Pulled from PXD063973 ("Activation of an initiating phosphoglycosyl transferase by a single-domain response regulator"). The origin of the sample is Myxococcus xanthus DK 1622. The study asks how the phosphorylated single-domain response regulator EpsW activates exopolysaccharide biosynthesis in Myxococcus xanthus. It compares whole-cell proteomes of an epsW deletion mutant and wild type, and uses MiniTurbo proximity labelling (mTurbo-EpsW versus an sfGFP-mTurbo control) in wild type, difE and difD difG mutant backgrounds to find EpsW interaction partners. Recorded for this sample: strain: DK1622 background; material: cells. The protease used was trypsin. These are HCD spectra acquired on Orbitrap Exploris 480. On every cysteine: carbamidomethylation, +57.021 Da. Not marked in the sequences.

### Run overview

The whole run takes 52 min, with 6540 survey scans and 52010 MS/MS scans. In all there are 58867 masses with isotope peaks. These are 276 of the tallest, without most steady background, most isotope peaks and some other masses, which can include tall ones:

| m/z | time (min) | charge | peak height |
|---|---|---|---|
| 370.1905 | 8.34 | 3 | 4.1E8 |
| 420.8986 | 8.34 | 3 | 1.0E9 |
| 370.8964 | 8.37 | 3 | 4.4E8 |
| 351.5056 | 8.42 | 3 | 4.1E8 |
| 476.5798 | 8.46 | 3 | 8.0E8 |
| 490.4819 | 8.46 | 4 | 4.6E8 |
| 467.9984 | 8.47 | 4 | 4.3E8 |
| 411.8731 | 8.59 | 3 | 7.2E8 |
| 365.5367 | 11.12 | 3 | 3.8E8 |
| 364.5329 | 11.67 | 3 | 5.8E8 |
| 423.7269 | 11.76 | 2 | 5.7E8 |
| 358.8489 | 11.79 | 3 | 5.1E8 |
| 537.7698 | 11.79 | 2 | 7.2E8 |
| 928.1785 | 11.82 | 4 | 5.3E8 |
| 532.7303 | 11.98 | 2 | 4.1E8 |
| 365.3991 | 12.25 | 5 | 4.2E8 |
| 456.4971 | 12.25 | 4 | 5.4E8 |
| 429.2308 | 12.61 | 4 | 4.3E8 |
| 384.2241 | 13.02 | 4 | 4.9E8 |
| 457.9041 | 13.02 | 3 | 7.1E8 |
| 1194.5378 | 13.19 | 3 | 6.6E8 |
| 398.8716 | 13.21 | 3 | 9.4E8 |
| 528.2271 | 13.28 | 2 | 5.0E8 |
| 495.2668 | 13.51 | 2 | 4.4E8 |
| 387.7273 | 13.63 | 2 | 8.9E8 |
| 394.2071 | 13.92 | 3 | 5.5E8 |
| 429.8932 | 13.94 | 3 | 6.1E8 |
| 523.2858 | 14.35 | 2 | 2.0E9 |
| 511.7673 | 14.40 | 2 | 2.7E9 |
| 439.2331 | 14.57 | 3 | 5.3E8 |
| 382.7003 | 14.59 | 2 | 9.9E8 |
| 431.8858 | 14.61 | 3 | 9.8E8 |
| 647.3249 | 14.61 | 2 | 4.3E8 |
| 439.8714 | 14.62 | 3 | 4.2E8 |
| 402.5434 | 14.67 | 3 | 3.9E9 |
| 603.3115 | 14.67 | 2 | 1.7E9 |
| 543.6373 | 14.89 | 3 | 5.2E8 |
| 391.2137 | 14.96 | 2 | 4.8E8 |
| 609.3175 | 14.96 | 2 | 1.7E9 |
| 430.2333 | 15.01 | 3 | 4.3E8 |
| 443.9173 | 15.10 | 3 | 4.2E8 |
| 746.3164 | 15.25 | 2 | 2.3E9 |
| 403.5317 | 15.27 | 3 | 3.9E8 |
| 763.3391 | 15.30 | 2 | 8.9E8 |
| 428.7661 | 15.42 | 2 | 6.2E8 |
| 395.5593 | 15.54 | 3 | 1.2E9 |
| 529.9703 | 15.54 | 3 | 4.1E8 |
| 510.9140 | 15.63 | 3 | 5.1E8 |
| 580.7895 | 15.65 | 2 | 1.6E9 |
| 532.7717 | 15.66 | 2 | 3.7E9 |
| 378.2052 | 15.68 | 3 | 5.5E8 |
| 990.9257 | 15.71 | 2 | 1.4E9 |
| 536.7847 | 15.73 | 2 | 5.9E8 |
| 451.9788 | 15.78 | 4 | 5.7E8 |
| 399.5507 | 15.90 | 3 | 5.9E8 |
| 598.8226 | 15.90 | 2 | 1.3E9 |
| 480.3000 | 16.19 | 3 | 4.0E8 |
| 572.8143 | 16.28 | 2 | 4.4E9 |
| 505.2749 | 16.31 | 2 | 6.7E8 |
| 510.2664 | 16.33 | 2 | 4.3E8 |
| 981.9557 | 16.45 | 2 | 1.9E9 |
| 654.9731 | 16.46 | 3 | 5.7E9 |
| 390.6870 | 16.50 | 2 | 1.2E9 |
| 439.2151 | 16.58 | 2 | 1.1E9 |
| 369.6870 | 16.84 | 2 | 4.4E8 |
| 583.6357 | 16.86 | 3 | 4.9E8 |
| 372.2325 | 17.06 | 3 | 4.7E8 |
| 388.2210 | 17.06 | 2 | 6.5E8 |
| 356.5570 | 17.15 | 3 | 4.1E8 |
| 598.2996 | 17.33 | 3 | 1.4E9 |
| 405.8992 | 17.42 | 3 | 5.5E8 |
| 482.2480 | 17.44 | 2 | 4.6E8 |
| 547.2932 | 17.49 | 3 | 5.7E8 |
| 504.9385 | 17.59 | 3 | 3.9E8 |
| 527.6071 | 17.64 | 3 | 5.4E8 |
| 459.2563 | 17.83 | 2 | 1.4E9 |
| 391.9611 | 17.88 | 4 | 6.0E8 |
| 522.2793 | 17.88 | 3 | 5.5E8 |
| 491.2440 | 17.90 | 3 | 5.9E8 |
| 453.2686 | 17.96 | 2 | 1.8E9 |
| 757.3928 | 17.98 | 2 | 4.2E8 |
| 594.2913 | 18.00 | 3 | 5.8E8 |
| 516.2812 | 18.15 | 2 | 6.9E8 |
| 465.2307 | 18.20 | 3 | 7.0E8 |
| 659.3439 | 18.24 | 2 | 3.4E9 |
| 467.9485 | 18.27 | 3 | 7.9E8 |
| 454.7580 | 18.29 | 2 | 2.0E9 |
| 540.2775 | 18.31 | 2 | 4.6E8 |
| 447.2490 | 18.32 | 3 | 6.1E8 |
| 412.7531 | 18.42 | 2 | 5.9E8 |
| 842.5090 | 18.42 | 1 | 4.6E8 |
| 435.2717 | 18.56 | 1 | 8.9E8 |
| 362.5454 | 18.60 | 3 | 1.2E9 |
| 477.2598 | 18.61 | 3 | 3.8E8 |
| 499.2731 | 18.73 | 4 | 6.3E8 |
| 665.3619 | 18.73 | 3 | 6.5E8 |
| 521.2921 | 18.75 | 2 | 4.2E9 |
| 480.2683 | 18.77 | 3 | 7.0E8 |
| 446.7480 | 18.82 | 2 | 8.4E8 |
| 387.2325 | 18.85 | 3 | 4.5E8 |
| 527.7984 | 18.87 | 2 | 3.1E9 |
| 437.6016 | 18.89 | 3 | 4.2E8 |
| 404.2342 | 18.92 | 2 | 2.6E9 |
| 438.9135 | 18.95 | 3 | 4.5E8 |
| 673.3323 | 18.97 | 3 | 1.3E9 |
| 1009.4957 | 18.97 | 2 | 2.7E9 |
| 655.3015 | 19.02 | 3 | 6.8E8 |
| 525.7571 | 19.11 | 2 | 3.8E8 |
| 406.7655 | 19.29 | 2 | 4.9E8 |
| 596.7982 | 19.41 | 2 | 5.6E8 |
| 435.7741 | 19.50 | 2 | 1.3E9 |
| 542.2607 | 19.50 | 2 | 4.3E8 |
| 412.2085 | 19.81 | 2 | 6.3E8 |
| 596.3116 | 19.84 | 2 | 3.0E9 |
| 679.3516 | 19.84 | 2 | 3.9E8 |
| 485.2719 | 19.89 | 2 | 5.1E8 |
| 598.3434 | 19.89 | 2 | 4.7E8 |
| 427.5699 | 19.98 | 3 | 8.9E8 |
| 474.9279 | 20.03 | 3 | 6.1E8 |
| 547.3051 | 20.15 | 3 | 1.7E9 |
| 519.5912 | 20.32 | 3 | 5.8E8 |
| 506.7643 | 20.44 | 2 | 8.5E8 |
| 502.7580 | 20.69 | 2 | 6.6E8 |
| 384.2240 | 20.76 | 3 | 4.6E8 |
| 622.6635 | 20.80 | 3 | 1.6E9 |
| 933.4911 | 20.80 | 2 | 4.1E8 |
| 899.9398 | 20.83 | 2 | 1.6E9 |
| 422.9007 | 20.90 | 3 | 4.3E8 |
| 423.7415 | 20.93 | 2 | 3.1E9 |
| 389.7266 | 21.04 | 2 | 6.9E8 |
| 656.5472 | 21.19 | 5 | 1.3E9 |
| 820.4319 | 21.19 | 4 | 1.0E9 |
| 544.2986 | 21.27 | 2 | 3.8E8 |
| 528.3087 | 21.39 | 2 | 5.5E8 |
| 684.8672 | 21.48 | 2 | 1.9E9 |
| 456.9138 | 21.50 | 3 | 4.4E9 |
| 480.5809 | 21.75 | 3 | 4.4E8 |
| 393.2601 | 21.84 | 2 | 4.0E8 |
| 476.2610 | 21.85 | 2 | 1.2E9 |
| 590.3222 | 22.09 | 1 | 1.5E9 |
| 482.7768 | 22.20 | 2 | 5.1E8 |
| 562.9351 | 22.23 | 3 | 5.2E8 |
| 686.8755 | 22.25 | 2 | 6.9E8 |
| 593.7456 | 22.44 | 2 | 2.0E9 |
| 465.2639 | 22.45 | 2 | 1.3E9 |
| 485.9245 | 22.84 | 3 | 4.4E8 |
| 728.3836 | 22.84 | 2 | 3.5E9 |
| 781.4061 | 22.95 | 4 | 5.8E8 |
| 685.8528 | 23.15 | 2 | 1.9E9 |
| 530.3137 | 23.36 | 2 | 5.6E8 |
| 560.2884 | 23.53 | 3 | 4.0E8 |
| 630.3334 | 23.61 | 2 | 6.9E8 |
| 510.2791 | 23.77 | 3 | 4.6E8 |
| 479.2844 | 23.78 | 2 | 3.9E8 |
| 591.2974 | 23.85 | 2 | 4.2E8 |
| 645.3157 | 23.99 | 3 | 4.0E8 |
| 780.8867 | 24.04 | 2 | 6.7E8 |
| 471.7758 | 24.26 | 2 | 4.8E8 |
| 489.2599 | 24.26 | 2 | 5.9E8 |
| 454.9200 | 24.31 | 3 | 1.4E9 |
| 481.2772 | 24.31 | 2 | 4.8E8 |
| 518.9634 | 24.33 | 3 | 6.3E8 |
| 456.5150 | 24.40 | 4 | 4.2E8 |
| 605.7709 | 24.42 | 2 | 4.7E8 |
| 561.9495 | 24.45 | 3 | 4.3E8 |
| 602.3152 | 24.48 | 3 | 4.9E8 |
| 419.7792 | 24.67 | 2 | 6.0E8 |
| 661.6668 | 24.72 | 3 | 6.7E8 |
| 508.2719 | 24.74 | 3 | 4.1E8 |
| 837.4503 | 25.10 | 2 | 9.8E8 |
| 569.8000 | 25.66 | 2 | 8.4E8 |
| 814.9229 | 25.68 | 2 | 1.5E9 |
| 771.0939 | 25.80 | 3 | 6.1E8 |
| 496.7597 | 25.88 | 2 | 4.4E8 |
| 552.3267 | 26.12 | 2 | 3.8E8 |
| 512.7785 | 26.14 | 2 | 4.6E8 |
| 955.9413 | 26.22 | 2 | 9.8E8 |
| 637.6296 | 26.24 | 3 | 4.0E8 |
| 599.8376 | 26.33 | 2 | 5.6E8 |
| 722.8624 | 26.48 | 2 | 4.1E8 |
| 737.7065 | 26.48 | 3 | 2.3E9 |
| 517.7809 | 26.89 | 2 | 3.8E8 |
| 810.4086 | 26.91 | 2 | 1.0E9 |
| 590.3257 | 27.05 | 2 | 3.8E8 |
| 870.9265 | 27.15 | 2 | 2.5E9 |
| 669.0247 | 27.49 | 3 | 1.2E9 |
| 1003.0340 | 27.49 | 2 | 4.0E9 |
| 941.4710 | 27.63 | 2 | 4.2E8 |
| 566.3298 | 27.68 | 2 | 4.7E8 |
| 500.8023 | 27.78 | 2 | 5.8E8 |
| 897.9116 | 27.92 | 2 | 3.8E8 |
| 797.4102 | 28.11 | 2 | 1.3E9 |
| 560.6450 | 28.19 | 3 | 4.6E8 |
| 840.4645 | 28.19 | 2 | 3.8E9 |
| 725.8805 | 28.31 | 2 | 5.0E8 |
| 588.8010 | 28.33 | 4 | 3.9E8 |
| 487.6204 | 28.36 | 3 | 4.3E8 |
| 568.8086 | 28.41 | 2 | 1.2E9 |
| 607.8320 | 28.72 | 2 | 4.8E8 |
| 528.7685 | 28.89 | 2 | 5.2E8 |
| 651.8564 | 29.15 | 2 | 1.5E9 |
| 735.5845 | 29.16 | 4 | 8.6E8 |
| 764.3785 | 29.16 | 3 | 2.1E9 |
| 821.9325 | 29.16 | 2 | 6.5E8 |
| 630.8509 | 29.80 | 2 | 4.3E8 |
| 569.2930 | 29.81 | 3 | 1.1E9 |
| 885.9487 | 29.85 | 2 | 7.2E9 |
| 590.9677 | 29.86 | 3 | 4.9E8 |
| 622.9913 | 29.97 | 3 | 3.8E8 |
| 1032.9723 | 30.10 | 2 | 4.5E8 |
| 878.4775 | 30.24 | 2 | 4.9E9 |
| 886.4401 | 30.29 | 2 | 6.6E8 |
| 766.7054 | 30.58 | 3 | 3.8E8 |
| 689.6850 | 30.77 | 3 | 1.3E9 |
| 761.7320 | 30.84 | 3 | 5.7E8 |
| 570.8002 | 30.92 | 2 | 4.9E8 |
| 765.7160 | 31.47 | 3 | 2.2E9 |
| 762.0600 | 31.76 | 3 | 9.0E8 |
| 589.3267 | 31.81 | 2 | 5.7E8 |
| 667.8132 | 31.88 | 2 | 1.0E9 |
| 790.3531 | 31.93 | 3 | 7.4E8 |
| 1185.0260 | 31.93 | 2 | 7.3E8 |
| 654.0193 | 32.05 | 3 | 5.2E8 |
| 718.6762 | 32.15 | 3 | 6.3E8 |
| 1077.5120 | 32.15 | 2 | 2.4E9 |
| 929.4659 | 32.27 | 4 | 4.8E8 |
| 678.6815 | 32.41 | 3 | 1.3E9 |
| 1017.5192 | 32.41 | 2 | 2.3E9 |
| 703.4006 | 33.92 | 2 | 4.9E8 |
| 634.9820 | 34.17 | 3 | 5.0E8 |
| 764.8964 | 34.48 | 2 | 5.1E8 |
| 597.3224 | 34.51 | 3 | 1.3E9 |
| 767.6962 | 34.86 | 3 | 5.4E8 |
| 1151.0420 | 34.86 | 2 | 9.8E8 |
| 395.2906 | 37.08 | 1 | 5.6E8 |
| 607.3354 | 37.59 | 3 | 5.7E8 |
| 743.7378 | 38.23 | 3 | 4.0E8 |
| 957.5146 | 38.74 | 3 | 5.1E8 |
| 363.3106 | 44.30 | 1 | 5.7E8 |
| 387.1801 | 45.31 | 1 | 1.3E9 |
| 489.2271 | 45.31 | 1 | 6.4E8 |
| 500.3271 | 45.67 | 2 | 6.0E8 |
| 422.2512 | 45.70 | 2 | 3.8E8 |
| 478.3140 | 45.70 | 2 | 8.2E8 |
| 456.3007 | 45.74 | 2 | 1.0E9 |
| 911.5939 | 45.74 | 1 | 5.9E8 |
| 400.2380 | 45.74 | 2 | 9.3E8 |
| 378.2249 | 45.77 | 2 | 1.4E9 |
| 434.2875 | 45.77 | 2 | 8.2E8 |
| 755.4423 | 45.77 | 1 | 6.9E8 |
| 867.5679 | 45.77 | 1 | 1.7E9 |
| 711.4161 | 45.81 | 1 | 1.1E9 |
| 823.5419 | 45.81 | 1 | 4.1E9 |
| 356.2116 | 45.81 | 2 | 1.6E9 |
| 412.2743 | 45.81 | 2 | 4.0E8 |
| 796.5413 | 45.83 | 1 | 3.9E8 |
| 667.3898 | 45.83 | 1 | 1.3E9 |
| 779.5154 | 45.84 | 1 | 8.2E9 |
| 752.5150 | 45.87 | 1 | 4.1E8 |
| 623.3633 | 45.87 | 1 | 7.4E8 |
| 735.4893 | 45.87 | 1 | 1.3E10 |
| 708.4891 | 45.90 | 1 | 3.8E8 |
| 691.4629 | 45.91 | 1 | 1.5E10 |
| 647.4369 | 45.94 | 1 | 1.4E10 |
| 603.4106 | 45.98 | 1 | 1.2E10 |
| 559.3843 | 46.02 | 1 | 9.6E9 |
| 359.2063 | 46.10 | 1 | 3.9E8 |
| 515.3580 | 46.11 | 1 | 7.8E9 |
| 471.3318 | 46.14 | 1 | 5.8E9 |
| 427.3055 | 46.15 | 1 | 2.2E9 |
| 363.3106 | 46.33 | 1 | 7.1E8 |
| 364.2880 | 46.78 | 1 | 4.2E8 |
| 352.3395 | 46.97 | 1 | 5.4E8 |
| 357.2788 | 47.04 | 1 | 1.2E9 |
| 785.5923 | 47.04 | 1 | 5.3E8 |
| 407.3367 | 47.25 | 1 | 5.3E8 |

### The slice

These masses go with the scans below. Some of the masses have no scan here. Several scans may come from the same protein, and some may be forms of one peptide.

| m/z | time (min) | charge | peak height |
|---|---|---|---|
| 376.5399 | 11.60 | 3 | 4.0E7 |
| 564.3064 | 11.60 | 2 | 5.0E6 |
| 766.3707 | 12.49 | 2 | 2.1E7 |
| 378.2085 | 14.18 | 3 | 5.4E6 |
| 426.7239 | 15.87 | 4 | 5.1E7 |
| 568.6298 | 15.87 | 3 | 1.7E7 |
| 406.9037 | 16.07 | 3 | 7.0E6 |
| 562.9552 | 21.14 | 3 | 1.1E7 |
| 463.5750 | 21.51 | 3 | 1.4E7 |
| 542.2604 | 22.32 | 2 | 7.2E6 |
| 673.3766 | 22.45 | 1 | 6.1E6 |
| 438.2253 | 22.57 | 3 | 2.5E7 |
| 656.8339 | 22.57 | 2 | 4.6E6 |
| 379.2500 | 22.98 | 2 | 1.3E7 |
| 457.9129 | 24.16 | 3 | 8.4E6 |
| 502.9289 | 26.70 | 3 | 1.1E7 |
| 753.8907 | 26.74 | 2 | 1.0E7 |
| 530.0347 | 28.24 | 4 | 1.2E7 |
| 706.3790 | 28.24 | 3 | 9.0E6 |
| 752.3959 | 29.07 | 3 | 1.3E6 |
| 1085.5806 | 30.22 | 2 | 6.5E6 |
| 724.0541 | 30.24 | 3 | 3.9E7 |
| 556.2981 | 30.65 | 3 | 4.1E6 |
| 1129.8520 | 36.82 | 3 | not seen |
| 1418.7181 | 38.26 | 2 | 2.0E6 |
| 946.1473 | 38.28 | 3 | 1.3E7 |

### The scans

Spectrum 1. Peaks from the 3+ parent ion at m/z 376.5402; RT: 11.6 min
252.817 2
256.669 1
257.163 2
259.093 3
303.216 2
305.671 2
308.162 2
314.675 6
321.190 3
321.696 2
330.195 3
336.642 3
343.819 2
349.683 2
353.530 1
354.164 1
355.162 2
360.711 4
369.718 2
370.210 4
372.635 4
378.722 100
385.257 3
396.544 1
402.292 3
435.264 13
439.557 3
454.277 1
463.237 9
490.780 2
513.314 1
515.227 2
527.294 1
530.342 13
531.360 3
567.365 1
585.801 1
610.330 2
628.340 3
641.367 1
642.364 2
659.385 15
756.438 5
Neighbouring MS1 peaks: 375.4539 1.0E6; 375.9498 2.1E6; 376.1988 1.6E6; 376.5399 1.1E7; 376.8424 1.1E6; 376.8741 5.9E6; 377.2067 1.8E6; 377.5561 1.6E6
Ion assignments:
* 252.817 = y6³⁺
* 257.163 = y4-NH3²⁺
* 259.093 = b2
* 303.216 = y2
* 321.190 = y5-H2O²⁺
* 330.195 = y5²⁺
* 354.164 = b3-H2O
* 355.162 = internal-PEQ
* 369.718 = y6-H2O²⁺
* 370.210 = y6-NH3²⁺
* 378.722 = y6²⁺
* 385.257 = y3-NH3
* 435.264 = y7²⁺
* 490.780 = y8-H2O²⁺
* 513.314 = y4-NH3
* 530.342 = y4
* 610.330 = internal-PEQVR
* 642.364 = y5-NH3
* 659.385 = y5
* 756.438 = y6
Possible sequences: {"EELPEQVRK": 0.99}

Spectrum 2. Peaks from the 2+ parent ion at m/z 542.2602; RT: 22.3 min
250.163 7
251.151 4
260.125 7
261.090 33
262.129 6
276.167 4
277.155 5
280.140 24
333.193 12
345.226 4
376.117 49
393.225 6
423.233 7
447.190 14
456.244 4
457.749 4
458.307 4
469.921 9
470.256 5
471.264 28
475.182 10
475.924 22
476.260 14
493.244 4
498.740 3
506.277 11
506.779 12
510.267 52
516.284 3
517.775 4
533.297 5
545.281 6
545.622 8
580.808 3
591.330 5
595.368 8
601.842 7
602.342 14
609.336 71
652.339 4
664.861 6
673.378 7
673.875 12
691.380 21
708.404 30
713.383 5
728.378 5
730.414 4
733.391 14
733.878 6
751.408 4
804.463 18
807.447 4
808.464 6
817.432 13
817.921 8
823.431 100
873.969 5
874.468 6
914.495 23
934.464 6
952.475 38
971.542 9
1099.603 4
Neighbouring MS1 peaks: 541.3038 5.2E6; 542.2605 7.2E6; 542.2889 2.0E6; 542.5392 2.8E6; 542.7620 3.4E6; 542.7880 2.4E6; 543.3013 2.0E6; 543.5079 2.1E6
Ion assignments:
* 261.090 = b2
* 276.167 = y2
* 376.117 = b3
* 423.233 = y3
* 447.190 = a4
* 475.182 = b4
* 493.244 = y4-NH3
* 510.267 = y4
* 591.330 = y5-H2O
* 609.336 = y5
* 691.380 = y6-NH3
* 708.404 = y6
* 823.431 = y7
* 934.464 = y8-H2O
* 952.475 = y8
Possible sequences: {"MEDVVSFTR": 0.99}

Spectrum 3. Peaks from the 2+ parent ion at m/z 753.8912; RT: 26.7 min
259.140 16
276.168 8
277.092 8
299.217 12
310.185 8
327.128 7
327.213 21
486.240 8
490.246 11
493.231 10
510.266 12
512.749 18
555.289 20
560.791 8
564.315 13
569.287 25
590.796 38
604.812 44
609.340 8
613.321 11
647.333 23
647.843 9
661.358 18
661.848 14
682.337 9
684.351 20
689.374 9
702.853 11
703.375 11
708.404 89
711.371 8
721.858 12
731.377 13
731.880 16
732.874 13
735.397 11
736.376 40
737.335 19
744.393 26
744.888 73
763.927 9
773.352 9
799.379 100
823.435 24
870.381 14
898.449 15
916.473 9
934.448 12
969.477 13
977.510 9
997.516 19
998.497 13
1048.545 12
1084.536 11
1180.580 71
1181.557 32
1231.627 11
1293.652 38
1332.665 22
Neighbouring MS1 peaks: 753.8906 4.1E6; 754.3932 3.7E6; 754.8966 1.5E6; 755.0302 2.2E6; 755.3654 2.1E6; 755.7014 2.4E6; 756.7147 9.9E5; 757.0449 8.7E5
Compared with scan 2, this peptide measures about 423.26 Da heavier. Recurring here: scan 2's y2, y4, y5, y6 and y7. Shifted by that mass: that scan's b2 to 684.351 (b6 here), b3 to 799.379 (b7 here), b4 to 898.449 (b8 here).
Ion assignments:
* 259.140 = y2-NH3
* 276.168 = y2
* 299.217 = a3
* 310.185 = b3-NH3
* 327.213 = b3
* 510.266 = y4
* 590.796 = y10²⁺
* 609.340 = y5
* 647.333 = y11²⁺
* 684.351 = b6
* 708.404 = y6
* 744.888 = precursor-H2O²⁺
* 799.379 = b7
* 823.435 = y7
* 898.449 = b8
* 997.516 = b9
* 1084.536 = b10
* 1180.580 = y10
* 1231.627 = b11
* 1293.652 = y11
* 1332.665 = b12
Possible sequences: {"GRLPMEDVVSFTR": 0.99}

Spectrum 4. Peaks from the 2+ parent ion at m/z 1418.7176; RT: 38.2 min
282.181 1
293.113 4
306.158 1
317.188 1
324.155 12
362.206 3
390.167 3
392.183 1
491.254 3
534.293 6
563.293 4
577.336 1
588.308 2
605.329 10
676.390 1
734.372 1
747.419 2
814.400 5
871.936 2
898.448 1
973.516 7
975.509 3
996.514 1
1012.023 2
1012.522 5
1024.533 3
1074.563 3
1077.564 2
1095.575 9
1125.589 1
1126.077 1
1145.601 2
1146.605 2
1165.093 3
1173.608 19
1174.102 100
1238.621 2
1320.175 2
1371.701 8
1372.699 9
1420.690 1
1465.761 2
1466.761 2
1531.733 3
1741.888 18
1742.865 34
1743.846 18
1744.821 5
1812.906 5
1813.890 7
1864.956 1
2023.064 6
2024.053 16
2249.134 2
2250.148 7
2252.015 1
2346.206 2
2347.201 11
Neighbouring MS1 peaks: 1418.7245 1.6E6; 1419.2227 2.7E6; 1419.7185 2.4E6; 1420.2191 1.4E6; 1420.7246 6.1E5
Ion assignments:
* 282.181 = internal-PLA
* 306.158 = y2
* 324.155 = internal-EPP
* 362.206 = b3
* 390.167 = internal-YEP
* 392.183 = internal-VYE
* 491.254 = b4
* 534.293 = internal-PPEPL
* 563.293 = y5
* 588.308 = b5
* 605.329 = internal-PPEPLA
* 676.390 = y6
* 747.419 = y7
* 814.400 = b7
* 898.448 = y17-NH3²⁺
* 973.516 = y9
* 1012.023 = y19²⁺
* 1012.522 = y19²⁺ 13C
* 1024.533 = b9
* 1074.563 = y10
* 1077.564 = b10-H2O
* 1095.575 = b10
* 1145.601 = y11
* 1146.605 = y11 13C
* 1165.093 = y22-NH3²⁺
* 1173.608 = y22²⁺
* 1371.701 = y13
* 1372.699 = y13 13C
* 1465.761 = b13
* 1466.761 = b13 13C
* 1531.733 = y14
* 1741.888 = y16
* 1812.906 = y17
* 2023.064 = y19
* 2249.134 = y21
* 2346.206 = y22
Possible sequences: {"VVYEPPEPLAPLCPEATPEAISAVMR": 0.99}

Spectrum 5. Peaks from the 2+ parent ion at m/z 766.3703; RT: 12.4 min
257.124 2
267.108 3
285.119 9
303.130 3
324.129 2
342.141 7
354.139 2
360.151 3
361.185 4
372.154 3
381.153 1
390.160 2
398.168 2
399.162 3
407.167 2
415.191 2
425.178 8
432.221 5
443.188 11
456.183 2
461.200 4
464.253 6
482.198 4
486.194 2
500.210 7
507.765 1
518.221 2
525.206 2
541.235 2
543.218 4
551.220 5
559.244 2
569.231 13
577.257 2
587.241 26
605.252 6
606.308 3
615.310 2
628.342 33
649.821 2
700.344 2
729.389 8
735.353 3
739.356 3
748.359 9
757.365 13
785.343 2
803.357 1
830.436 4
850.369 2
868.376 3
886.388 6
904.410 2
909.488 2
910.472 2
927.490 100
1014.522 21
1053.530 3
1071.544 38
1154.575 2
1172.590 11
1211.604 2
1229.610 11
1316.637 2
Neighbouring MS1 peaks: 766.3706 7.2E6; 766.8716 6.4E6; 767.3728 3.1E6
Ion assignments:
* 285.119 = b4-H2O
* 303.130 = b4
* 342.141 = b5-H2O
* 360.151 = b5
* 361.185 = y3
* 415.191 = y4-NH3
* 432.221 = y4
* 443.188 = b6-H2O
* 461.200 = b6
* 464.253 = y9²⁺
* 500.210 = b7-H2O
* 507.765 = y10²⁺
* 518.221 = b7
* 577.257 = a8
* 587.241 = b8-H2O
* 605.252 = b8
* 606.308 = y13-H2O²⁺
* 615.310 = y13²⁺
* 628.342 = y6
* 649.821 = y14-H2O²⁺
* 700.344 = y15-H2O²⁺
* 729.389 = y7
* 757.365 = precursor-H2O²⁺
* 785.343 = b10-H2O
* 803.357 = b10
* 830.436 = y8
* 886.388 = b11-H2O
* 904.410 = b11
* 909.488 = y9-H2O
* 910.472 = y9-NH3
* 927.490 = y9
* 1014.522 = y10
* 1053.530 = y11-H2O
* 1071.544 = y11
* 1154.575 = y12-H2O
* 1172.590 = y12
* 1211.604 = y13-H2O
* 1229.610 = y13
* 1316.637 = y14
Possible sequences: {"GGTSGTGSPTTPVADAR": 0.99}

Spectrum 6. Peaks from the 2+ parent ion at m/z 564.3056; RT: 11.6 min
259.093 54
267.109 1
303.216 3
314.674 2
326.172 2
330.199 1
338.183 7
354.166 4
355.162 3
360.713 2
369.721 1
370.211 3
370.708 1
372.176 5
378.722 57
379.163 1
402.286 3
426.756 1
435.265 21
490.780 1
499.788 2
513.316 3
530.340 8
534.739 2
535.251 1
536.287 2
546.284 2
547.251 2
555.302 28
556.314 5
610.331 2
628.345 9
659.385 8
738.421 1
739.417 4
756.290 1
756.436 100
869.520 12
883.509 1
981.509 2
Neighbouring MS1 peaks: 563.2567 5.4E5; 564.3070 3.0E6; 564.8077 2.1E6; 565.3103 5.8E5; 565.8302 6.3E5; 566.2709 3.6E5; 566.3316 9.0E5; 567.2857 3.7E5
Same neutral mass as scan 1, in a different charge state and at about the same time. Shared peaks include scan 1's b2, y2, y4, y5, y5²⁺, y6, y6²⁺ and y7²⁺.
Ion assignments:
* 259.093 = b2
* 303.216 = y2
* 330.199 = y5²⁺
* 354.166 = b3-H2O
* 355.162 = internal-PEQ
* 369.721 = y6-H2O²⁺
* 370.211 = y6-NH3²⁺
* 372.176 = b3
* 378.722 = y6²⁺
* 402.286 = y3
* 426.756 = y7-NH3²⁺
* 435.265 = y7²⁺
* 490.780 = y8-H2O²⁺
* 499.788 = y8²⁺
* 513.316 = y4-NH3
* 530.340 = y4
* 555.302 = precursor-H2O²⁺
* 610.331 = internal-PEQVR
* 659.385 = y5
* 738.421 = y6-H2O
* 739.417 = y6-NH3
* 756.436 = y6
* 869.520 = y7
* 981.509 = b8
Possible sequences: {"EELPEQVRK": 0.99}

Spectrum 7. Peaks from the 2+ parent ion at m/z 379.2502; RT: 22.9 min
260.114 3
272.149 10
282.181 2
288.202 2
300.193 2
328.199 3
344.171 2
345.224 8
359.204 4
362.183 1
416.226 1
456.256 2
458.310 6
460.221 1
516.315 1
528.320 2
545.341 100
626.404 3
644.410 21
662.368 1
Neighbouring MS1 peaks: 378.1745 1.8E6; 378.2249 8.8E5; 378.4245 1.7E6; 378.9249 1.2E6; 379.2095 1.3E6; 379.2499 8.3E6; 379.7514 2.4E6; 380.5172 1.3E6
Ion assignments:
* 282.181 = b3-H2O
* 300.193 = b3
* 328.199 = y3-NH3
* 345.224 = y3
* 458.310 = y4
* 528.320 = y5-NH3
* 545.341 = y5
* 626.404 = y6-H2O
* 644.410 = y6
Possible sequences: {"IVSLLGR": 0.99}

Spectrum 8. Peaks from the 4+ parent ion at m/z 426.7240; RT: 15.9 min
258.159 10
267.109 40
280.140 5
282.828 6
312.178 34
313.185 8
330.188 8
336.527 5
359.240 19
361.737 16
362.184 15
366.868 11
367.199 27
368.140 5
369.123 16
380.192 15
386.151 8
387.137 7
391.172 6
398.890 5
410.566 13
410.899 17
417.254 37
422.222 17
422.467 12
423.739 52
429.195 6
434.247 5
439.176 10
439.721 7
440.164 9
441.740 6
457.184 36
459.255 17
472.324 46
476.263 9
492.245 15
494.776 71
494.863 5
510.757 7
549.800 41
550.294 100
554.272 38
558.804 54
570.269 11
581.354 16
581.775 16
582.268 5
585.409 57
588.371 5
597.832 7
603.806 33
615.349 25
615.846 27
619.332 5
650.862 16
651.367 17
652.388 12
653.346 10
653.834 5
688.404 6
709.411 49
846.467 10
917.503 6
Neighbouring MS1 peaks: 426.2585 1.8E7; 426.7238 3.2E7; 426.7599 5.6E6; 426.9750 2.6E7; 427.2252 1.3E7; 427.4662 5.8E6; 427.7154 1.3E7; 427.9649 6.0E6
Ion assignments:
* 280.140 = internal-AAH
* 282.828 = y8³⁺
* 312.178 = y2
* 313.185 = internal-ALQ
* 330.188 = y10³⁺
* 386.151 = b4-H2O
* 387.137 = b4-NH3
* 410.566 = y12³⁺
* 410.899 = y12³⁺ 13C
* 422.222 = precursor-H2O⁴⁺
* 422.467 = precursor-NH3⁴⁺
* 423.739 = y8²⁺
* 434.247 = y13³⁺
* 457.184 = b5-H2O
* 459.255 = y9²⁺
* 494.776 = y10²⁺
* 550.294 = y11-NH3²⁺
* 558.804 = y11²⁺
* 570.269 = b6-H2O
* 581.354 = y5
* 581.775 = b13-H2O²⁺
* 582.268 = b13-NH3²⁺
* 615.349 = y12²⁺
* 615.846 = y12²⁺ 13C
* 650.862 = y13²⁺
* 651.367 = y13²⁺ 13C
* 652.388 = y6
* 709.411 = y7
* 846.467 = y8
* 917.503 = y9
Possible sequences: {"QMGSALQAAHGAGVIHR": 0.99}
Apparently also in the isolation window: EHILLAR (2+), giving b2 267.109, y3 359.240, b3 380.192, y4 472.324, y5 585.409

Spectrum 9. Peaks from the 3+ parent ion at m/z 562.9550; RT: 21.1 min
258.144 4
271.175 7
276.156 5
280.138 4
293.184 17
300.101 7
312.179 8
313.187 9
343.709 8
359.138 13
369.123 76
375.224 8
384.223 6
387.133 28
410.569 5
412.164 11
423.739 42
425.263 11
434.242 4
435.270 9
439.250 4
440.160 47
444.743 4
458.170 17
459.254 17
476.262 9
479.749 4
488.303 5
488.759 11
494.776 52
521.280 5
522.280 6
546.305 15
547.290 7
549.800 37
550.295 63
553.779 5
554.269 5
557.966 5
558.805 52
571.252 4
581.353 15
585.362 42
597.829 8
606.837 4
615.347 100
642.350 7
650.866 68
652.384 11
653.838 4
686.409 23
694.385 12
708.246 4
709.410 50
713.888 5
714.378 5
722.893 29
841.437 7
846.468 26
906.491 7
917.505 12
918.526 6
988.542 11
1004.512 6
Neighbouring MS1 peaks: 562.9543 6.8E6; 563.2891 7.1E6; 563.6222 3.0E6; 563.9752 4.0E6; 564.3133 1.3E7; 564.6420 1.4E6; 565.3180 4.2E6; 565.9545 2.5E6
Relative to scan 8, this peptide measures about 17.02 Da lighter. Shared peaks include that scan's y8, y8²⁺, y9, y9²⁺, y10²⁺, y11²⁺, y12²⁺ and y13²⁺.
Ion assignments:
* 280.138 = internal-AAH
* 300.101 = b3
* 312.179 = y2
* 313.187 = internal-ALQ
* 359.138 = a4
* 369.123 = b4-H2O
* 384.223 = internal-ALQA
* 387.133 = b4
* 423.739 = y8²⁺
* 425.263 = y3
* 440.160 = b5-H2O
* 458.170 = b5
* 459.254 = y9²⁺
* 494.776 = y10²⁺
* 550.295 = y11-NH3²⁺
* 558.805 = y11²⁺
* 571.252 = b6
* 581.353 = y5
* 606.837 = y12-NH3²⁺
* 615.347 = y12²⁺
* 642.350 = y13-NH3²⁺
* 650.866 = y13²⁺
* 652.384 = y6
* 694.385 = y14²⁺
* 709.410 = y7
* 713.888 = y15-H2O²⁺
* 714.378 = y15-NH3²⁺
* 722.893 = y15²⁺
* 846.468 = y8
* 917.505 = y9
* 988.542 = y10
Possible sequences: {"(pyro)-QMGSALQAAHGAGVIHR": 0.99}

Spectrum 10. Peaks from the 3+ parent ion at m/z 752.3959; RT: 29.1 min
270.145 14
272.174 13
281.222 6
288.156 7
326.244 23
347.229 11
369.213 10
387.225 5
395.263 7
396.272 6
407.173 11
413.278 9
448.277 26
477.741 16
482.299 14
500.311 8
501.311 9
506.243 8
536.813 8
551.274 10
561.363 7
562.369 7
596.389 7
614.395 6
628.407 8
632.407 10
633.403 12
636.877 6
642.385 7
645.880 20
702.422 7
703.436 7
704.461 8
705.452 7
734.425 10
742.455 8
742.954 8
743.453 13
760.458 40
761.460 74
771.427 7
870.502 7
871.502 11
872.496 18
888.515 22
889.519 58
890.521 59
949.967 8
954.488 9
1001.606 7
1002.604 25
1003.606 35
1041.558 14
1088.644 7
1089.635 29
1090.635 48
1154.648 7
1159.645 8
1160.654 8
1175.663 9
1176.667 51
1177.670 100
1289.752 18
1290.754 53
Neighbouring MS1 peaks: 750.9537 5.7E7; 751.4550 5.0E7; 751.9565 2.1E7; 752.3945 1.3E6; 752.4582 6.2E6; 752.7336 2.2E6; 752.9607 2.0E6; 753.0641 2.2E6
Ion assignments:
* 477.741 = b8²⁺
* 551.274 = b9²⁺
* 642.385 = y6
* 771.427 = y7
* 870.502 = y8
* 949.967 = b17²⁺
* 954.488 = b8
* 1041.558 = y10
* 1154.648 = y11
Possible sequences: {"LSEMKDIHFIGNVEGIDIPK": 0.90}
Apparently also in the isolation window: VLLSSLQGAAITTVK (2+), giving b3 326.244, y3 347.229, b4 413.278, y4 448.277, b5 500.311, y5 561.363, y7 703.436, y8 760.458, y9 888.515, y10 1001.606, y12 1175.663

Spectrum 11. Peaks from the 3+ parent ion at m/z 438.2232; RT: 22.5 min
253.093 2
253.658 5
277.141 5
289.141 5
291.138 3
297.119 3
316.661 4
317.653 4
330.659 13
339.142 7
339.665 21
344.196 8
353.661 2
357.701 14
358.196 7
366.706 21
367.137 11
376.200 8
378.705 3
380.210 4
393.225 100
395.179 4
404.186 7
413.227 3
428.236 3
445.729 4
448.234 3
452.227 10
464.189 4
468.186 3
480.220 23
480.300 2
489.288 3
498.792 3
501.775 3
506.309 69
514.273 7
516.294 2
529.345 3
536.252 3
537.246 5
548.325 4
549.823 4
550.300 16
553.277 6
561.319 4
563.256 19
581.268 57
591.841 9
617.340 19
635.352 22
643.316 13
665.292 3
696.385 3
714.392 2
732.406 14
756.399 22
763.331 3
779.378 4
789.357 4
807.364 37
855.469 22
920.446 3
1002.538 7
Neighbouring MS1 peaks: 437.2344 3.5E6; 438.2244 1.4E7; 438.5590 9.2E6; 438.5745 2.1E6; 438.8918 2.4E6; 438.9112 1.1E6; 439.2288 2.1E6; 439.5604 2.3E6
Ion assignments:
* 253.093 = internal-DH
* 253.658 = y4²⁺
* 291.138 = b6²⁺
* 330.659 = b7-H2O²⁺
* 339.142 = a4
* 339.665 = b7²⁺
* 357.701 = y6-H2O²⁺
* 358.196 = y6-NH3²⁺
* 366.706 = y6²⁺
* 367.137 = b4
* 376.200 = y3-NH3
* 393.225 = y3
* 395.179 = b8-H2O²⁺
* 404.186 = b8²⁺
* 452.227 = a5
* 480.220 = b5
* 489.288 = y4-NH3
* 506.309 = y4
* 553.277 = a6
* 563.256 = b6-H2O
* 581.268 = b6
* 617.340 = y5-H2O
* 635.352 = y5
* 714.392 = y6-H2O
* 732.406 = y6
* 789.357 = b8-H2O
* 807.364 = b8
* 920.446 = b9
Possible sequences: {"GGDHLTPEIFAR": 0.90}

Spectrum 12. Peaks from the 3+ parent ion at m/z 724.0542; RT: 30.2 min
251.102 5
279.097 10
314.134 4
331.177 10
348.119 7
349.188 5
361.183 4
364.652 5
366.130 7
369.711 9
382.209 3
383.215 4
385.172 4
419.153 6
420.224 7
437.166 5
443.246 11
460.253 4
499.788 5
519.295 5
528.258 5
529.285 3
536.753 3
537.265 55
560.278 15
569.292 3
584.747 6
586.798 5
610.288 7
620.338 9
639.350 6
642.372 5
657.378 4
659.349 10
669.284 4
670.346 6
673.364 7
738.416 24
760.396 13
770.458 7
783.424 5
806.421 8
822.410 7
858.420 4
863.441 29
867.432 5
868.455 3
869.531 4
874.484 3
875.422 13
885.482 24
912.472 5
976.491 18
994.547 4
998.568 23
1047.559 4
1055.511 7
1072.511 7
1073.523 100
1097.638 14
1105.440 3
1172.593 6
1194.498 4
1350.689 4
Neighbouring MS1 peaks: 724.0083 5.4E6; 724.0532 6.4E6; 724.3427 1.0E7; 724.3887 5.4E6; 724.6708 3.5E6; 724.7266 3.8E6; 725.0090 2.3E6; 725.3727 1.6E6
Ion assignments:
* 314.134 = internal-PTD
* 361.183 = y3
* 369.711 = b7²⁺
* 382.209 = internal-PANV
* 443.246 = b8²⁺
* 460.253 = y4
* 499.788 = b9²⁺
* 528.258 = y11-H2O²⁺
* 537.265 = y11²⁺
* 586.798 = y12²⁺
* 639.350 = b6
* 673.364 = y7
* 738.416 = b7
* 760.396 = y8
* 806.421 = b16²⁺
* 868.455 = b8-NH3
* 875.422 = y9
* 885.482 = b8
* 998.568 = b9
* 1055.511 = y11-H2O
* 1073.523 = y11
* 1097.638 = b10
* 1172.593 = y12
Possible sequences: {"DLKPANVFLVPTDSGGVVGER": 0.99}
Apparently also in the isolation window: DLFCELTWHAR (2+), giving y3 383.215, y4 569.292, y5 670.346, y6 783.424, y7 912.472

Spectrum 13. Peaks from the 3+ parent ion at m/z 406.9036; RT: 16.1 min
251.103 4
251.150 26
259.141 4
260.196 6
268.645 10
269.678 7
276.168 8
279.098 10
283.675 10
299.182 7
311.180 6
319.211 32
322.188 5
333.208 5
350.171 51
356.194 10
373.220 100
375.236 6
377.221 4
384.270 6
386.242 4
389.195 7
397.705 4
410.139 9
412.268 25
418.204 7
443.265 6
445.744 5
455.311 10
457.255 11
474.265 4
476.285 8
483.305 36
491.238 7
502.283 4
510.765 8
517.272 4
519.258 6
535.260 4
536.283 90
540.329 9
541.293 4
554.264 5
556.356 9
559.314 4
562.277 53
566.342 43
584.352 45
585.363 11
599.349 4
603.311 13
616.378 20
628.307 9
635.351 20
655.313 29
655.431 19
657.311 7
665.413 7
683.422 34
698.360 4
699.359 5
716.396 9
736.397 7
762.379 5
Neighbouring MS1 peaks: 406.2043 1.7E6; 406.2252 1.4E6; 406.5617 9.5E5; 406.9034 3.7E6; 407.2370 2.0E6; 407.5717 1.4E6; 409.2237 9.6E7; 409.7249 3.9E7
Ion assignments:
* 259.141 = y2-NH3
* 268.645 = y4²⁺
* 276.168 = y2
* 283.675 = b6-H2O²⁺
* 299.182 = b3
* 333.208 = b7-H2O²⁺
* 356.194 = y3-NH3
* 373.220 = y3
* 384.270 = a4
* 412.268 = b4
* 455.311 = a5
* 483.305 = b5
* 519.258 = y4-NH3
* 536.283 = y4
* 556.356 = a6
* 566.342 = b6-H2O
* 584.352 = b6
* 635.351 = y5
* 655.431 = a7
* 665.413 = b7-H2O
* 683.422 = b7
* 736.397 = y6
Possible sequences: {"RAALATVYPTR": 0.99}

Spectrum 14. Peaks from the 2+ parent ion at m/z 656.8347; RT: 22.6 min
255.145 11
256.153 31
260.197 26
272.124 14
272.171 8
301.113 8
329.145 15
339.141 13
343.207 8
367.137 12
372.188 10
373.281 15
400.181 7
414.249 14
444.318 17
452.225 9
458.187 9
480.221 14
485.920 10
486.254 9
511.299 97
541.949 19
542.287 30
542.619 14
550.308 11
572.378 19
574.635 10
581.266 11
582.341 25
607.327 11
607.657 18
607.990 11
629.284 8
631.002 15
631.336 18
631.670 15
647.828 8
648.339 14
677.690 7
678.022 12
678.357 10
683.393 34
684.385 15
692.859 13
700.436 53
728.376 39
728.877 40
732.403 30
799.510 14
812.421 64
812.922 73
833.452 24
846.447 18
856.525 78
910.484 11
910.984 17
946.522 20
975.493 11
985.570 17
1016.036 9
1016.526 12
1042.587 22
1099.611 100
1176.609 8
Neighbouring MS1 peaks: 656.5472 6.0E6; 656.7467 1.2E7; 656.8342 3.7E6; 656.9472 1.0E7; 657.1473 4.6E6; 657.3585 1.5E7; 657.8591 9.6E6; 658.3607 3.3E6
The same neutral mass as scan 11, in a different charge state and at about the same time. Shared peaks include that scan's b4, b5, b6 and y6.
Ion assignments:
* 339.141 = a4
* 367.137 = b4
* 452.225 = a5
* 480.221 = b5
* 581.266 = b6
* 647.828 = precursor-H2O²⁺
* 732.403 = y6
* 833.452 = y7
* 946.522 = y8
Possible sequences: {"GGDHLTPEIFAR": 0.90}
Apparently also in the isolation window: RGQGPETTIVHHAAPAPVAASVGVEYTAPAAPR (5+), giving y2 272.171, y3 343.207, y4 414.249, y5 511.299, y8 846.447, y9 975.493, b11 1176.609

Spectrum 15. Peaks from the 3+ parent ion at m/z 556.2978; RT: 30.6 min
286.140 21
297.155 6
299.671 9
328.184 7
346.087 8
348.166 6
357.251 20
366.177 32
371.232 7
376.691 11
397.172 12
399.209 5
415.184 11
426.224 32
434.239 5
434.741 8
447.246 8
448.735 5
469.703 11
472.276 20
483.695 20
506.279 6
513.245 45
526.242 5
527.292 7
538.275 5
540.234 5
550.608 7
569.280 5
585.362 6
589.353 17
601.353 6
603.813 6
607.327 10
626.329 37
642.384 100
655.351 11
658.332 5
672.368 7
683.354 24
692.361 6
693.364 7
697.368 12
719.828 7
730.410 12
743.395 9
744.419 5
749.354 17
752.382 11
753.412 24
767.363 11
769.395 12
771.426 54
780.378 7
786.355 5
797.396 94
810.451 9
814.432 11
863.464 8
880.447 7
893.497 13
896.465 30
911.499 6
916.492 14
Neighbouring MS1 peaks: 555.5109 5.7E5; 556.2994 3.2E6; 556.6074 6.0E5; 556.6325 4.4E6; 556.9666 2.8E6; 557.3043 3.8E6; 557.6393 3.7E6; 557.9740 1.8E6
Ion assignments:
* 286.140 = internal-VEG
* 348.166 = b3-H2O
* 357.251 = y3
* 366.177 = b3
* 415.184 = internal-EGID
* 448.735 = b8²⁺
* 472.276 = y4
* 513.245 = b4
* 585.362 = y5
* 626.329 = b5
* 642.384 = y6
* 683.354 = b6
* 752.382 = b14-NH3²⁺
* 753.412 = y7-H2O
* 771.426 = y7
* 797.396 = b7
* 896.465 = b8
Possible sequences: {"DIHFIGNVEGIDIPK": 0.99}

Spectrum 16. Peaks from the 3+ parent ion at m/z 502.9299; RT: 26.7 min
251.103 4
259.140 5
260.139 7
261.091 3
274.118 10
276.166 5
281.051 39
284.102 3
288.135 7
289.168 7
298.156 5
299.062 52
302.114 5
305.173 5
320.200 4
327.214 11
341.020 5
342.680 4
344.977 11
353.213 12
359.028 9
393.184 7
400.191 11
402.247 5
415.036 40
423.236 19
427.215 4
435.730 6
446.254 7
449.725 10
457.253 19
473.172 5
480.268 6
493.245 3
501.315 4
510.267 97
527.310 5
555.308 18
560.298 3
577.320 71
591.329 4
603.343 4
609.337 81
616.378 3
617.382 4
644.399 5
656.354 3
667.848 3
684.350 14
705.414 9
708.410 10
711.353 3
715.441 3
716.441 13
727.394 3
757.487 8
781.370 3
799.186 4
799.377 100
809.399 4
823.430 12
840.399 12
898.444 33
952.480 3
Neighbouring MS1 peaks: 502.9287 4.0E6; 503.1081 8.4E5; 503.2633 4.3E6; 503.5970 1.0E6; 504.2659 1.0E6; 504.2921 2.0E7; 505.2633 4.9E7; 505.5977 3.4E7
The same neutral mass as scan 3, in a different charge state and at about the same time. Shared peaks include scan 3's b6, b7, b8, y2, y4, y5, y6 and y7.
Ion assignments:
* 259.140 = y2-NH3
* 261.091 = internal-ME
* 276.166 = y2
* 305.173 = y5²⁺
* 327.214 = b3
* 342.680 = b6²⁺
* 400.191 = b7²⁺
* 423.236 = y3
* 449.725 = b8²⁺
* 473.172 = internal-PMED
* 493.245 = y4-NH3
* 510.267 = y4
* 527.310 = a5
* 555.308 = b5
* 591.329 = y5-H2O
* 609.337 = y5
* 656.354 = a6
* 684.350 = b6
* 708.410 = y6
* 781.370 = b7-H2O
* 799.377 = b7
* 823.430 = y7
* 898.444 = b8
* 952.480 = y8
Possible sequences: {"GRLPMEDVVSFTR": 0.99}

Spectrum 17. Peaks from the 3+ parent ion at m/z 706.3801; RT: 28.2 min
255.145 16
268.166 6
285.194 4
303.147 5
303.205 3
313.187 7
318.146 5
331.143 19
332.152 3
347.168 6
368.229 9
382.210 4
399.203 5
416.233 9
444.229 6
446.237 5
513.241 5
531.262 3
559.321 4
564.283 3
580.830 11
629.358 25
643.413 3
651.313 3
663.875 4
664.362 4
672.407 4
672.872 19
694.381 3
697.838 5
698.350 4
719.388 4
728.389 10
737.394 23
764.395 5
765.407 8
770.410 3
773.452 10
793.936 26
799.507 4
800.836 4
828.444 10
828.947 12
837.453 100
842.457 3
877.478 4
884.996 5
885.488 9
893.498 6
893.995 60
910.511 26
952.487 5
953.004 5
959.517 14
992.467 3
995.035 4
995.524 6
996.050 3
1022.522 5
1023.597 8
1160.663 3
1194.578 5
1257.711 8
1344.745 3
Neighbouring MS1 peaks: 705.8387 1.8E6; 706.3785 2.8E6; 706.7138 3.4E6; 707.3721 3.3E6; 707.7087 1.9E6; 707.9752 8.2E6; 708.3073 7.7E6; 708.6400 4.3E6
Ion assignments:
* 303.147 = a4
* 331.143 = b4
* 347.168 = y3
* 416.233 = a5
* 444.229 = b5
* 446.237 = y4
* 531.262 = b6
* 559.321 = y5
* 580.830 = y10²⁺
* 629.358 = y11²⁺
* 663.875 = y12-H2O²⁺
* 664.362 = y12-NH3²⁺
* 672.407 = y6
* 672.872 = y12²⁺
* 728.389 = y13-H2O²⁺
* 737.394 = y13²⁺
* 773.452 = y7
* 793.936 = y14²⁺
* 828.444 = y15-H2O²⁺
* 828.947 = y15-NH3²⁺
* 837.453 = y15²⁺
* 884.996 = y16-H2O²⁺
* 885.488 = y16-NH3²⁺
* 893.995 = y16²⁺
* 910.511 = y8
* 959.517 = y17²⁺
* 995.035 = y18²⁺
* 1023.597 = y9
* 1160.663 = y10
* 1257.711 = y11
* 1344.745 = y12
Possible sequences: {"GAAMLSLESPHIHTLLVGDR": 0.99}
Apparently also in the isolation window: LNAQLTELSQEQADYIGVK (3+), giving y3 303.205, y6 694.381, b7 770.410, y9 1022.522

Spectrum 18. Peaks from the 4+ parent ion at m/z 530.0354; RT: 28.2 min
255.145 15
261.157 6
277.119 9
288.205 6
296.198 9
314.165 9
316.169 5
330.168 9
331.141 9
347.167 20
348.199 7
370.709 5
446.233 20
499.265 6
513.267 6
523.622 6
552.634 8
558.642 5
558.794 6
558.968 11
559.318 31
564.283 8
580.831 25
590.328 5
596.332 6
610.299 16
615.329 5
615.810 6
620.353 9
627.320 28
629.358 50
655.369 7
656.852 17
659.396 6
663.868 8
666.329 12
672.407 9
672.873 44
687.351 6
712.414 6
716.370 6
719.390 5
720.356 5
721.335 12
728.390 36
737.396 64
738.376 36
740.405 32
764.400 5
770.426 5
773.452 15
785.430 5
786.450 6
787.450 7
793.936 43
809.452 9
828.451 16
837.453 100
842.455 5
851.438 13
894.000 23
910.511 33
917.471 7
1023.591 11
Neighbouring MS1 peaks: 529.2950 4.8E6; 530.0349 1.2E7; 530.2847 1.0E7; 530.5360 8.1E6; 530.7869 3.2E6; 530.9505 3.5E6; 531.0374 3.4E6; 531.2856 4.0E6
Same neutral mass as scan 17, in a different charge state and at about the same time. The peaks in common include that scan's y9, y10²⁺, y11²⁺, y12²⁺, y13²⁺, y14²⁺, y15²⁺ and y16²⁺.
Ion assignments:
* 316.169 = internal-AML
* 330.168 = internal-SLE
* 331.141 = b4
* 347.167 = y3
* 446.233 = y4
* 558.642 = y15³⁺
* 559.318 = y5
* 580.831 = y10²⁺
* 596.332 = y16³⁺
* 620.353 = y11-H2O²⁺
* 629.358 = y11²⁺
* 663.868 = y12-H2O²⁺
* 672.407 = y6
* 672.873 = y12²⁺
* 728.390 = y13-H2O²⁺
* 737.396 = y13²⁺
* 773.452 = y7
* 785.430 = y14-NH3²⁺
* 793.936 = y14²⁺
* 828.451 = y15-H2O²⁺
* 837.453 = y15²⁺
* 894.000 = y16²⁺
* 910.511 = y8
* 1023.591 = y9
Possible sequences: {"GAAMLSLESPHIHTLLVGDR": 0.99}
Apparently also in the isolation window: QRVDQLLQYWGGK (3+), giving y3 261.157, b4 499.265, y5 610.299, b5 627.320, b6 740.405, y7 851.438

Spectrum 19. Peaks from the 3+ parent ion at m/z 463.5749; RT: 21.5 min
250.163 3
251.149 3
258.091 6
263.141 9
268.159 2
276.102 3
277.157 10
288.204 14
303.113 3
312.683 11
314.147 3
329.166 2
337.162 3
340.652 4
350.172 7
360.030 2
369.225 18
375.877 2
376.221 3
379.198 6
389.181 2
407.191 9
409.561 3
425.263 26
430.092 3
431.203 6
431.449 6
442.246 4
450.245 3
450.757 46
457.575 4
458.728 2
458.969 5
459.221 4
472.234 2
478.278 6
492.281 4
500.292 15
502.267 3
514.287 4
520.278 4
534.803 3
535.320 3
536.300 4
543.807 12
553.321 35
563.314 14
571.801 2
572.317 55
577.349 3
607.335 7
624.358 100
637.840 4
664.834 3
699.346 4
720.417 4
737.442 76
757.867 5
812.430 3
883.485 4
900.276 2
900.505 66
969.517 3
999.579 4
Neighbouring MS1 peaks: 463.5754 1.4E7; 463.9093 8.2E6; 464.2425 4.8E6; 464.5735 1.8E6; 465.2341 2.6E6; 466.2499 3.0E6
Ion assignments:
* 251.149 = internal-HL
* 258.091 = internal-MGS-H2O
* 263.141 = internal-VY
* 276.102 = internal-MGS
* 277.157 = internal-YL
* 288.204 = y2
* 303.113 = b4
* 312.683 = y5²⁺
* 337.162 = internal-AQH
* 350.172 = internal-SVY
* 369.225 = y6²⁺
* 376.221 = internal-VYL
* 407.191 = internal-GSVY
* 425.263 = y3
* 442.246 = y7-NH3²⁺
* 450.245 = internal-LAQH
* 450.757 = y7²⁺
* 457.575 = precursor-H2O³⁺
* 500.292 = y8²⁺
* 534.803 = y9-H2O²⁺
* 536.300 = y4-NH3
* 543.807 = y9²⁺
* 553.321 = y4
* 563.314 = y10-H2O²⁺
* 572.317 = y10²⁺
* 607.335 = y5-NH3
* 624.358 = y5
* 637.840 = y11²⁺
* 720.417 = y6-NH3
* 737.442 = y6
* 883.485 = y7-NH3
* 900.505 = y7
* 999.579 = y8
Possible sequences: {"GGMGSVYLAQHLR": 0.99}

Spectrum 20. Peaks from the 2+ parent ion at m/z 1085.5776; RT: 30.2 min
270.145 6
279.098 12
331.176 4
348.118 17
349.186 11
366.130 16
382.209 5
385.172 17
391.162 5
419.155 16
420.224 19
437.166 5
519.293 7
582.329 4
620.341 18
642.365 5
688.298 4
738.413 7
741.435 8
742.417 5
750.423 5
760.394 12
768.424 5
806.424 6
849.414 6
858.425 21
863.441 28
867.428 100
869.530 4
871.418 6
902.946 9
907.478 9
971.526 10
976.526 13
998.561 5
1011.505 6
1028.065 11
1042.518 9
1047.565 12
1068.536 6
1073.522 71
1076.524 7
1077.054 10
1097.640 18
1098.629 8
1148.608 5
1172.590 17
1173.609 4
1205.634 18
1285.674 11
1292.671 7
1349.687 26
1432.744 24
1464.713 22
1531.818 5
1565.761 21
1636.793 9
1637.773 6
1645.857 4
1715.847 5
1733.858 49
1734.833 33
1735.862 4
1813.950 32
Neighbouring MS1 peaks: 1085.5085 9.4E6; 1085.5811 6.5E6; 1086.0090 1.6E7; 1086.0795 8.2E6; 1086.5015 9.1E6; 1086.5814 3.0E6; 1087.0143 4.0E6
The same neutral mass as scan 12, in a different charge state and at about the same time. Recurring here: scan 12's b7, b9, b10, b16²⁺, y8, y11 and y12.
Ion assignments:
* 382.209 = internal-PANV
* 642.365 = internal-PANVFL
* 738.413 = b7
* 760.394 = y8
* 806.424 = b16²⁺
* 907.478 = y18²⁺
* 971.526 = y19²⁺
* 998.561 = b9
* 1028.065 = y20²⁺
* 1073.522 = y11
* 1097.640 = b10
* 1172.590 = y12
* 1285.674 = y13
* 1432.744 = y14
* 1531.818 = y15
* 1645.857 = y16
* 1813.950 = y18
Possible sequences: {"DLKPANVFLVPTDSGGVVGER": 0.99}

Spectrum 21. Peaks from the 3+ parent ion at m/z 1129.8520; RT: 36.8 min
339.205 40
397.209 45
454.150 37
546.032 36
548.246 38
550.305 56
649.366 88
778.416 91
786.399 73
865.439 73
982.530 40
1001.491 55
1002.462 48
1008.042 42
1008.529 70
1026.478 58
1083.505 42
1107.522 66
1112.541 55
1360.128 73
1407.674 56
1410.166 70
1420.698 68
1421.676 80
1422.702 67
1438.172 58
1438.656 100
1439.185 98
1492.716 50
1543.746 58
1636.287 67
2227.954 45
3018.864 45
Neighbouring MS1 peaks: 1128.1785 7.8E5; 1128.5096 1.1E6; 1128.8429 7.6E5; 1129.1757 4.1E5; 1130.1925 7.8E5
Ion assignments: none made
Possible sequences: none found

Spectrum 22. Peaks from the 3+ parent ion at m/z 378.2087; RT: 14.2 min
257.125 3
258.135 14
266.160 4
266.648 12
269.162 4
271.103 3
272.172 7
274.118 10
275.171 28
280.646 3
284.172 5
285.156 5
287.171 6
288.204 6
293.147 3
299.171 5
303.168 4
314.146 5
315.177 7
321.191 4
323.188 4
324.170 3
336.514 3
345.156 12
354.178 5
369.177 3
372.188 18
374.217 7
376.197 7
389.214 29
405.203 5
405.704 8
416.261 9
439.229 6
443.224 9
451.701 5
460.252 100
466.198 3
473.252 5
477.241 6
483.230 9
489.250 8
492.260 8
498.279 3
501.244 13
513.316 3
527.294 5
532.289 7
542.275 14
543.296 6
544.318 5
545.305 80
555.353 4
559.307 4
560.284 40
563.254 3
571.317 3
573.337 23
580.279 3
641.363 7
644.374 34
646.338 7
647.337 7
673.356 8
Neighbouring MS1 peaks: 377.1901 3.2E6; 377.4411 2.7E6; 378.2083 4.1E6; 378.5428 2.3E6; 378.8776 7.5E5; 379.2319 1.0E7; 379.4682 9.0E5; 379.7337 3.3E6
Ion assignments:
* 257.125 = internal-ANA
* 274.118 = internal-SW
* 275.171 = y3
* 280.646 = b5²⁺
* 285.156 = b3-H2O
* 287.171 = y6²⁺
* 299.171 = internal-IAN
* 303.168 = b3
* 314.146 = internal-ANAG
* 345.156 = internal-SWA
* 372.188 = y4-NH3
* 389.214 = y4
* 443.224 = y5-NH3
* 460.252 = y5
* 473.252 = internal-KSWA
* 489.250 = b4
* 532.289 = a5
* 542.275 = b5-H2O
* 560.284 = b5
* 573.337 = y6
* 644.374 = y7
Possible sequences: {"SKSWAIANAGK": 0.99}

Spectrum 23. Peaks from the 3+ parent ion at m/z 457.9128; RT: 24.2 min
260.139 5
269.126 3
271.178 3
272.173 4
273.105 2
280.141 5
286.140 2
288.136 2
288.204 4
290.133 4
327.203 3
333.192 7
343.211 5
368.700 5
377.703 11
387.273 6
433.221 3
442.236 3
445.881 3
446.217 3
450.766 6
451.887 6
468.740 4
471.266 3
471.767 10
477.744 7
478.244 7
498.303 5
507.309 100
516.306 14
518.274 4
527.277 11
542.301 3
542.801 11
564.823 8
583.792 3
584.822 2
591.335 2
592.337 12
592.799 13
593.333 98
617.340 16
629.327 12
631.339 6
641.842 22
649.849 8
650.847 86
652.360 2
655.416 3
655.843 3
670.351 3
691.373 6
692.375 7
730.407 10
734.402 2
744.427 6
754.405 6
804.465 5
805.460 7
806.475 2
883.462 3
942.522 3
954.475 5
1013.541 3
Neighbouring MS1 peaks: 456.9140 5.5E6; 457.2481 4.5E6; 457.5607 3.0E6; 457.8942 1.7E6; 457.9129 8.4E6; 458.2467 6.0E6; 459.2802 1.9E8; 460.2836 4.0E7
Ion assignments:
* 271.178 = y2-NH3
* 286.140 = internal-GDL
* 288.204 = y2
* 387.273 = y3
* 450.766 = y7²⁺
* 498.303 = y4-H2O
* 507.309 = y8²⁺
* 564.823 = y9²⁺
* 584.822 = y10-NH3²⁺
* 593.333 = y10²⁺
* 631.339 = y5
* 641.842 = y11-H2O²⁺
* 650.847 = y11²⁺
* 744.427 = y6
Possible sequences: {"ADGDLRIDEVLR": 0.99}

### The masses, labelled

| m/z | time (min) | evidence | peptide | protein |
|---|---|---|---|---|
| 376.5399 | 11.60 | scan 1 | EELPEQVRK | Serine/threonine protein kinase (Q1CZ59) |
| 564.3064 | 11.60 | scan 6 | EELPEQVRK | Serine/threonine protein kinase (Q1CZ59) |
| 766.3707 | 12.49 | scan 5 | GGTSGTGSPTTPVADAR | Serine/threonine protein kinase (Q1CZ59) |
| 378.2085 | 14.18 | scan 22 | SKSWAIANAGK | plsX |
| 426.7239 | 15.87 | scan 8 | QMGSALQAAHGAGVIHR | Serine/threonine protein kinase (Q1CZ59) |
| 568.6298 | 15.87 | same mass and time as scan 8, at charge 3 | QMGSALQAAHGAGVIHR | Serine/threonine protein kinase (Q1CZ59) |
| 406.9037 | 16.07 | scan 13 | RAALATVYPTR | plsX |
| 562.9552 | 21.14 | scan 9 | (pyro)-QMGSALQAAHGAGVIHR | Serine/threonine protein kinase (Q1CZ59) |
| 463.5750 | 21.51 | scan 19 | GGMGSVYLAQHLR | Serine/threonine protein kinase (Q1CZ59) |
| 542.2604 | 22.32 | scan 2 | MEDVVSFTR | Serine/threonine protein kinase (Q1CZ59) |
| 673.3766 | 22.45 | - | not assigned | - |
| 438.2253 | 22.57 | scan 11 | GGDHLTPEIFAR | Serine/threonine protein kinase (Q1CZ59) |
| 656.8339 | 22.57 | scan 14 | GGDHLTPEIFAR | Serine/threonine protein kinase (Q1CZ59) |
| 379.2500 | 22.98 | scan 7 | IVSLLGR | Serine/threonine protein kinase (Q1CZ59) |
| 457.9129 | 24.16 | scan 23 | ADGDLRIDEVLR | Serine/threonine protein kinase (Q1CZ59) |
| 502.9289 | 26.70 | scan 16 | GRLPMEDVVSFTR | Serine/threonine protein kinase (Q1CZ59) |
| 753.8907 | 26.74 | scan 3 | GRLPMEDVVSFTR | Serine/threonine protein kinase (Q1CZ59) |
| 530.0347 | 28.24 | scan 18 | GAAMLSLESPHIHTLLVGDR | plsX |
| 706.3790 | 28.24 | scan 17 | GAAMLSLESPHIHTLLVGDR | plsX |
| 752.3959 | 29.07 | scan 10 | LSEMKDIHFIGNVEGIDIPK | plsX |
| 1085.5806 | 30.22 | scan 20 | DLKPANVFLVPTDSGGVVGER | Serine/threonine protein kinase (Q1CZ59) |
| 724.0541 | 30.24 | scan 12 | DLKPANVFLVPTDSGGVVGER | Serine/threonine protein kinase (Q1CZ59) |
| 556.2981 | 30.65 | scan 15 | DIHFIGNVEGIDIPK | plsX |
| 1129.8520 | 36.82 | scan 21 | not assigned | - |
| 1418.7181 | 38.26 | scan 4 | VVYEPPEPLAPLCPEATPEAISAVMR | Serine/threonine protein kinase (Q1CZ59) |
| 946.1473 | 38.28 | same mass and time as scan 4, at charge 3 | VVYEPPEPLAPLCPEATPEAISAVMR | Serine/threonine protein kinase (Q1CZ59) |

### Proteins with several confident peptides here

- Scans 1, 2, 3, 4, 5, 6, 7, 8, 9, 11, 12, 14, 16, 19, 20 and 23: 11 peptides of Serine/threonine protein kinase (MXAN_6183, Q1CZ59). These scans cover residues 5-16, 21-40, 53-64, 113-163, 241-266, 480-496 and 587-595 of its 671 residues.
- Scans 10, 13, 15, 17, 18 and 22: 5 peptides of Phosphate acyltransferase (plsX, Q1D9B1). These scans cover residues 28-47, 131-141, 213-232 and 315-325 of its 345 residues.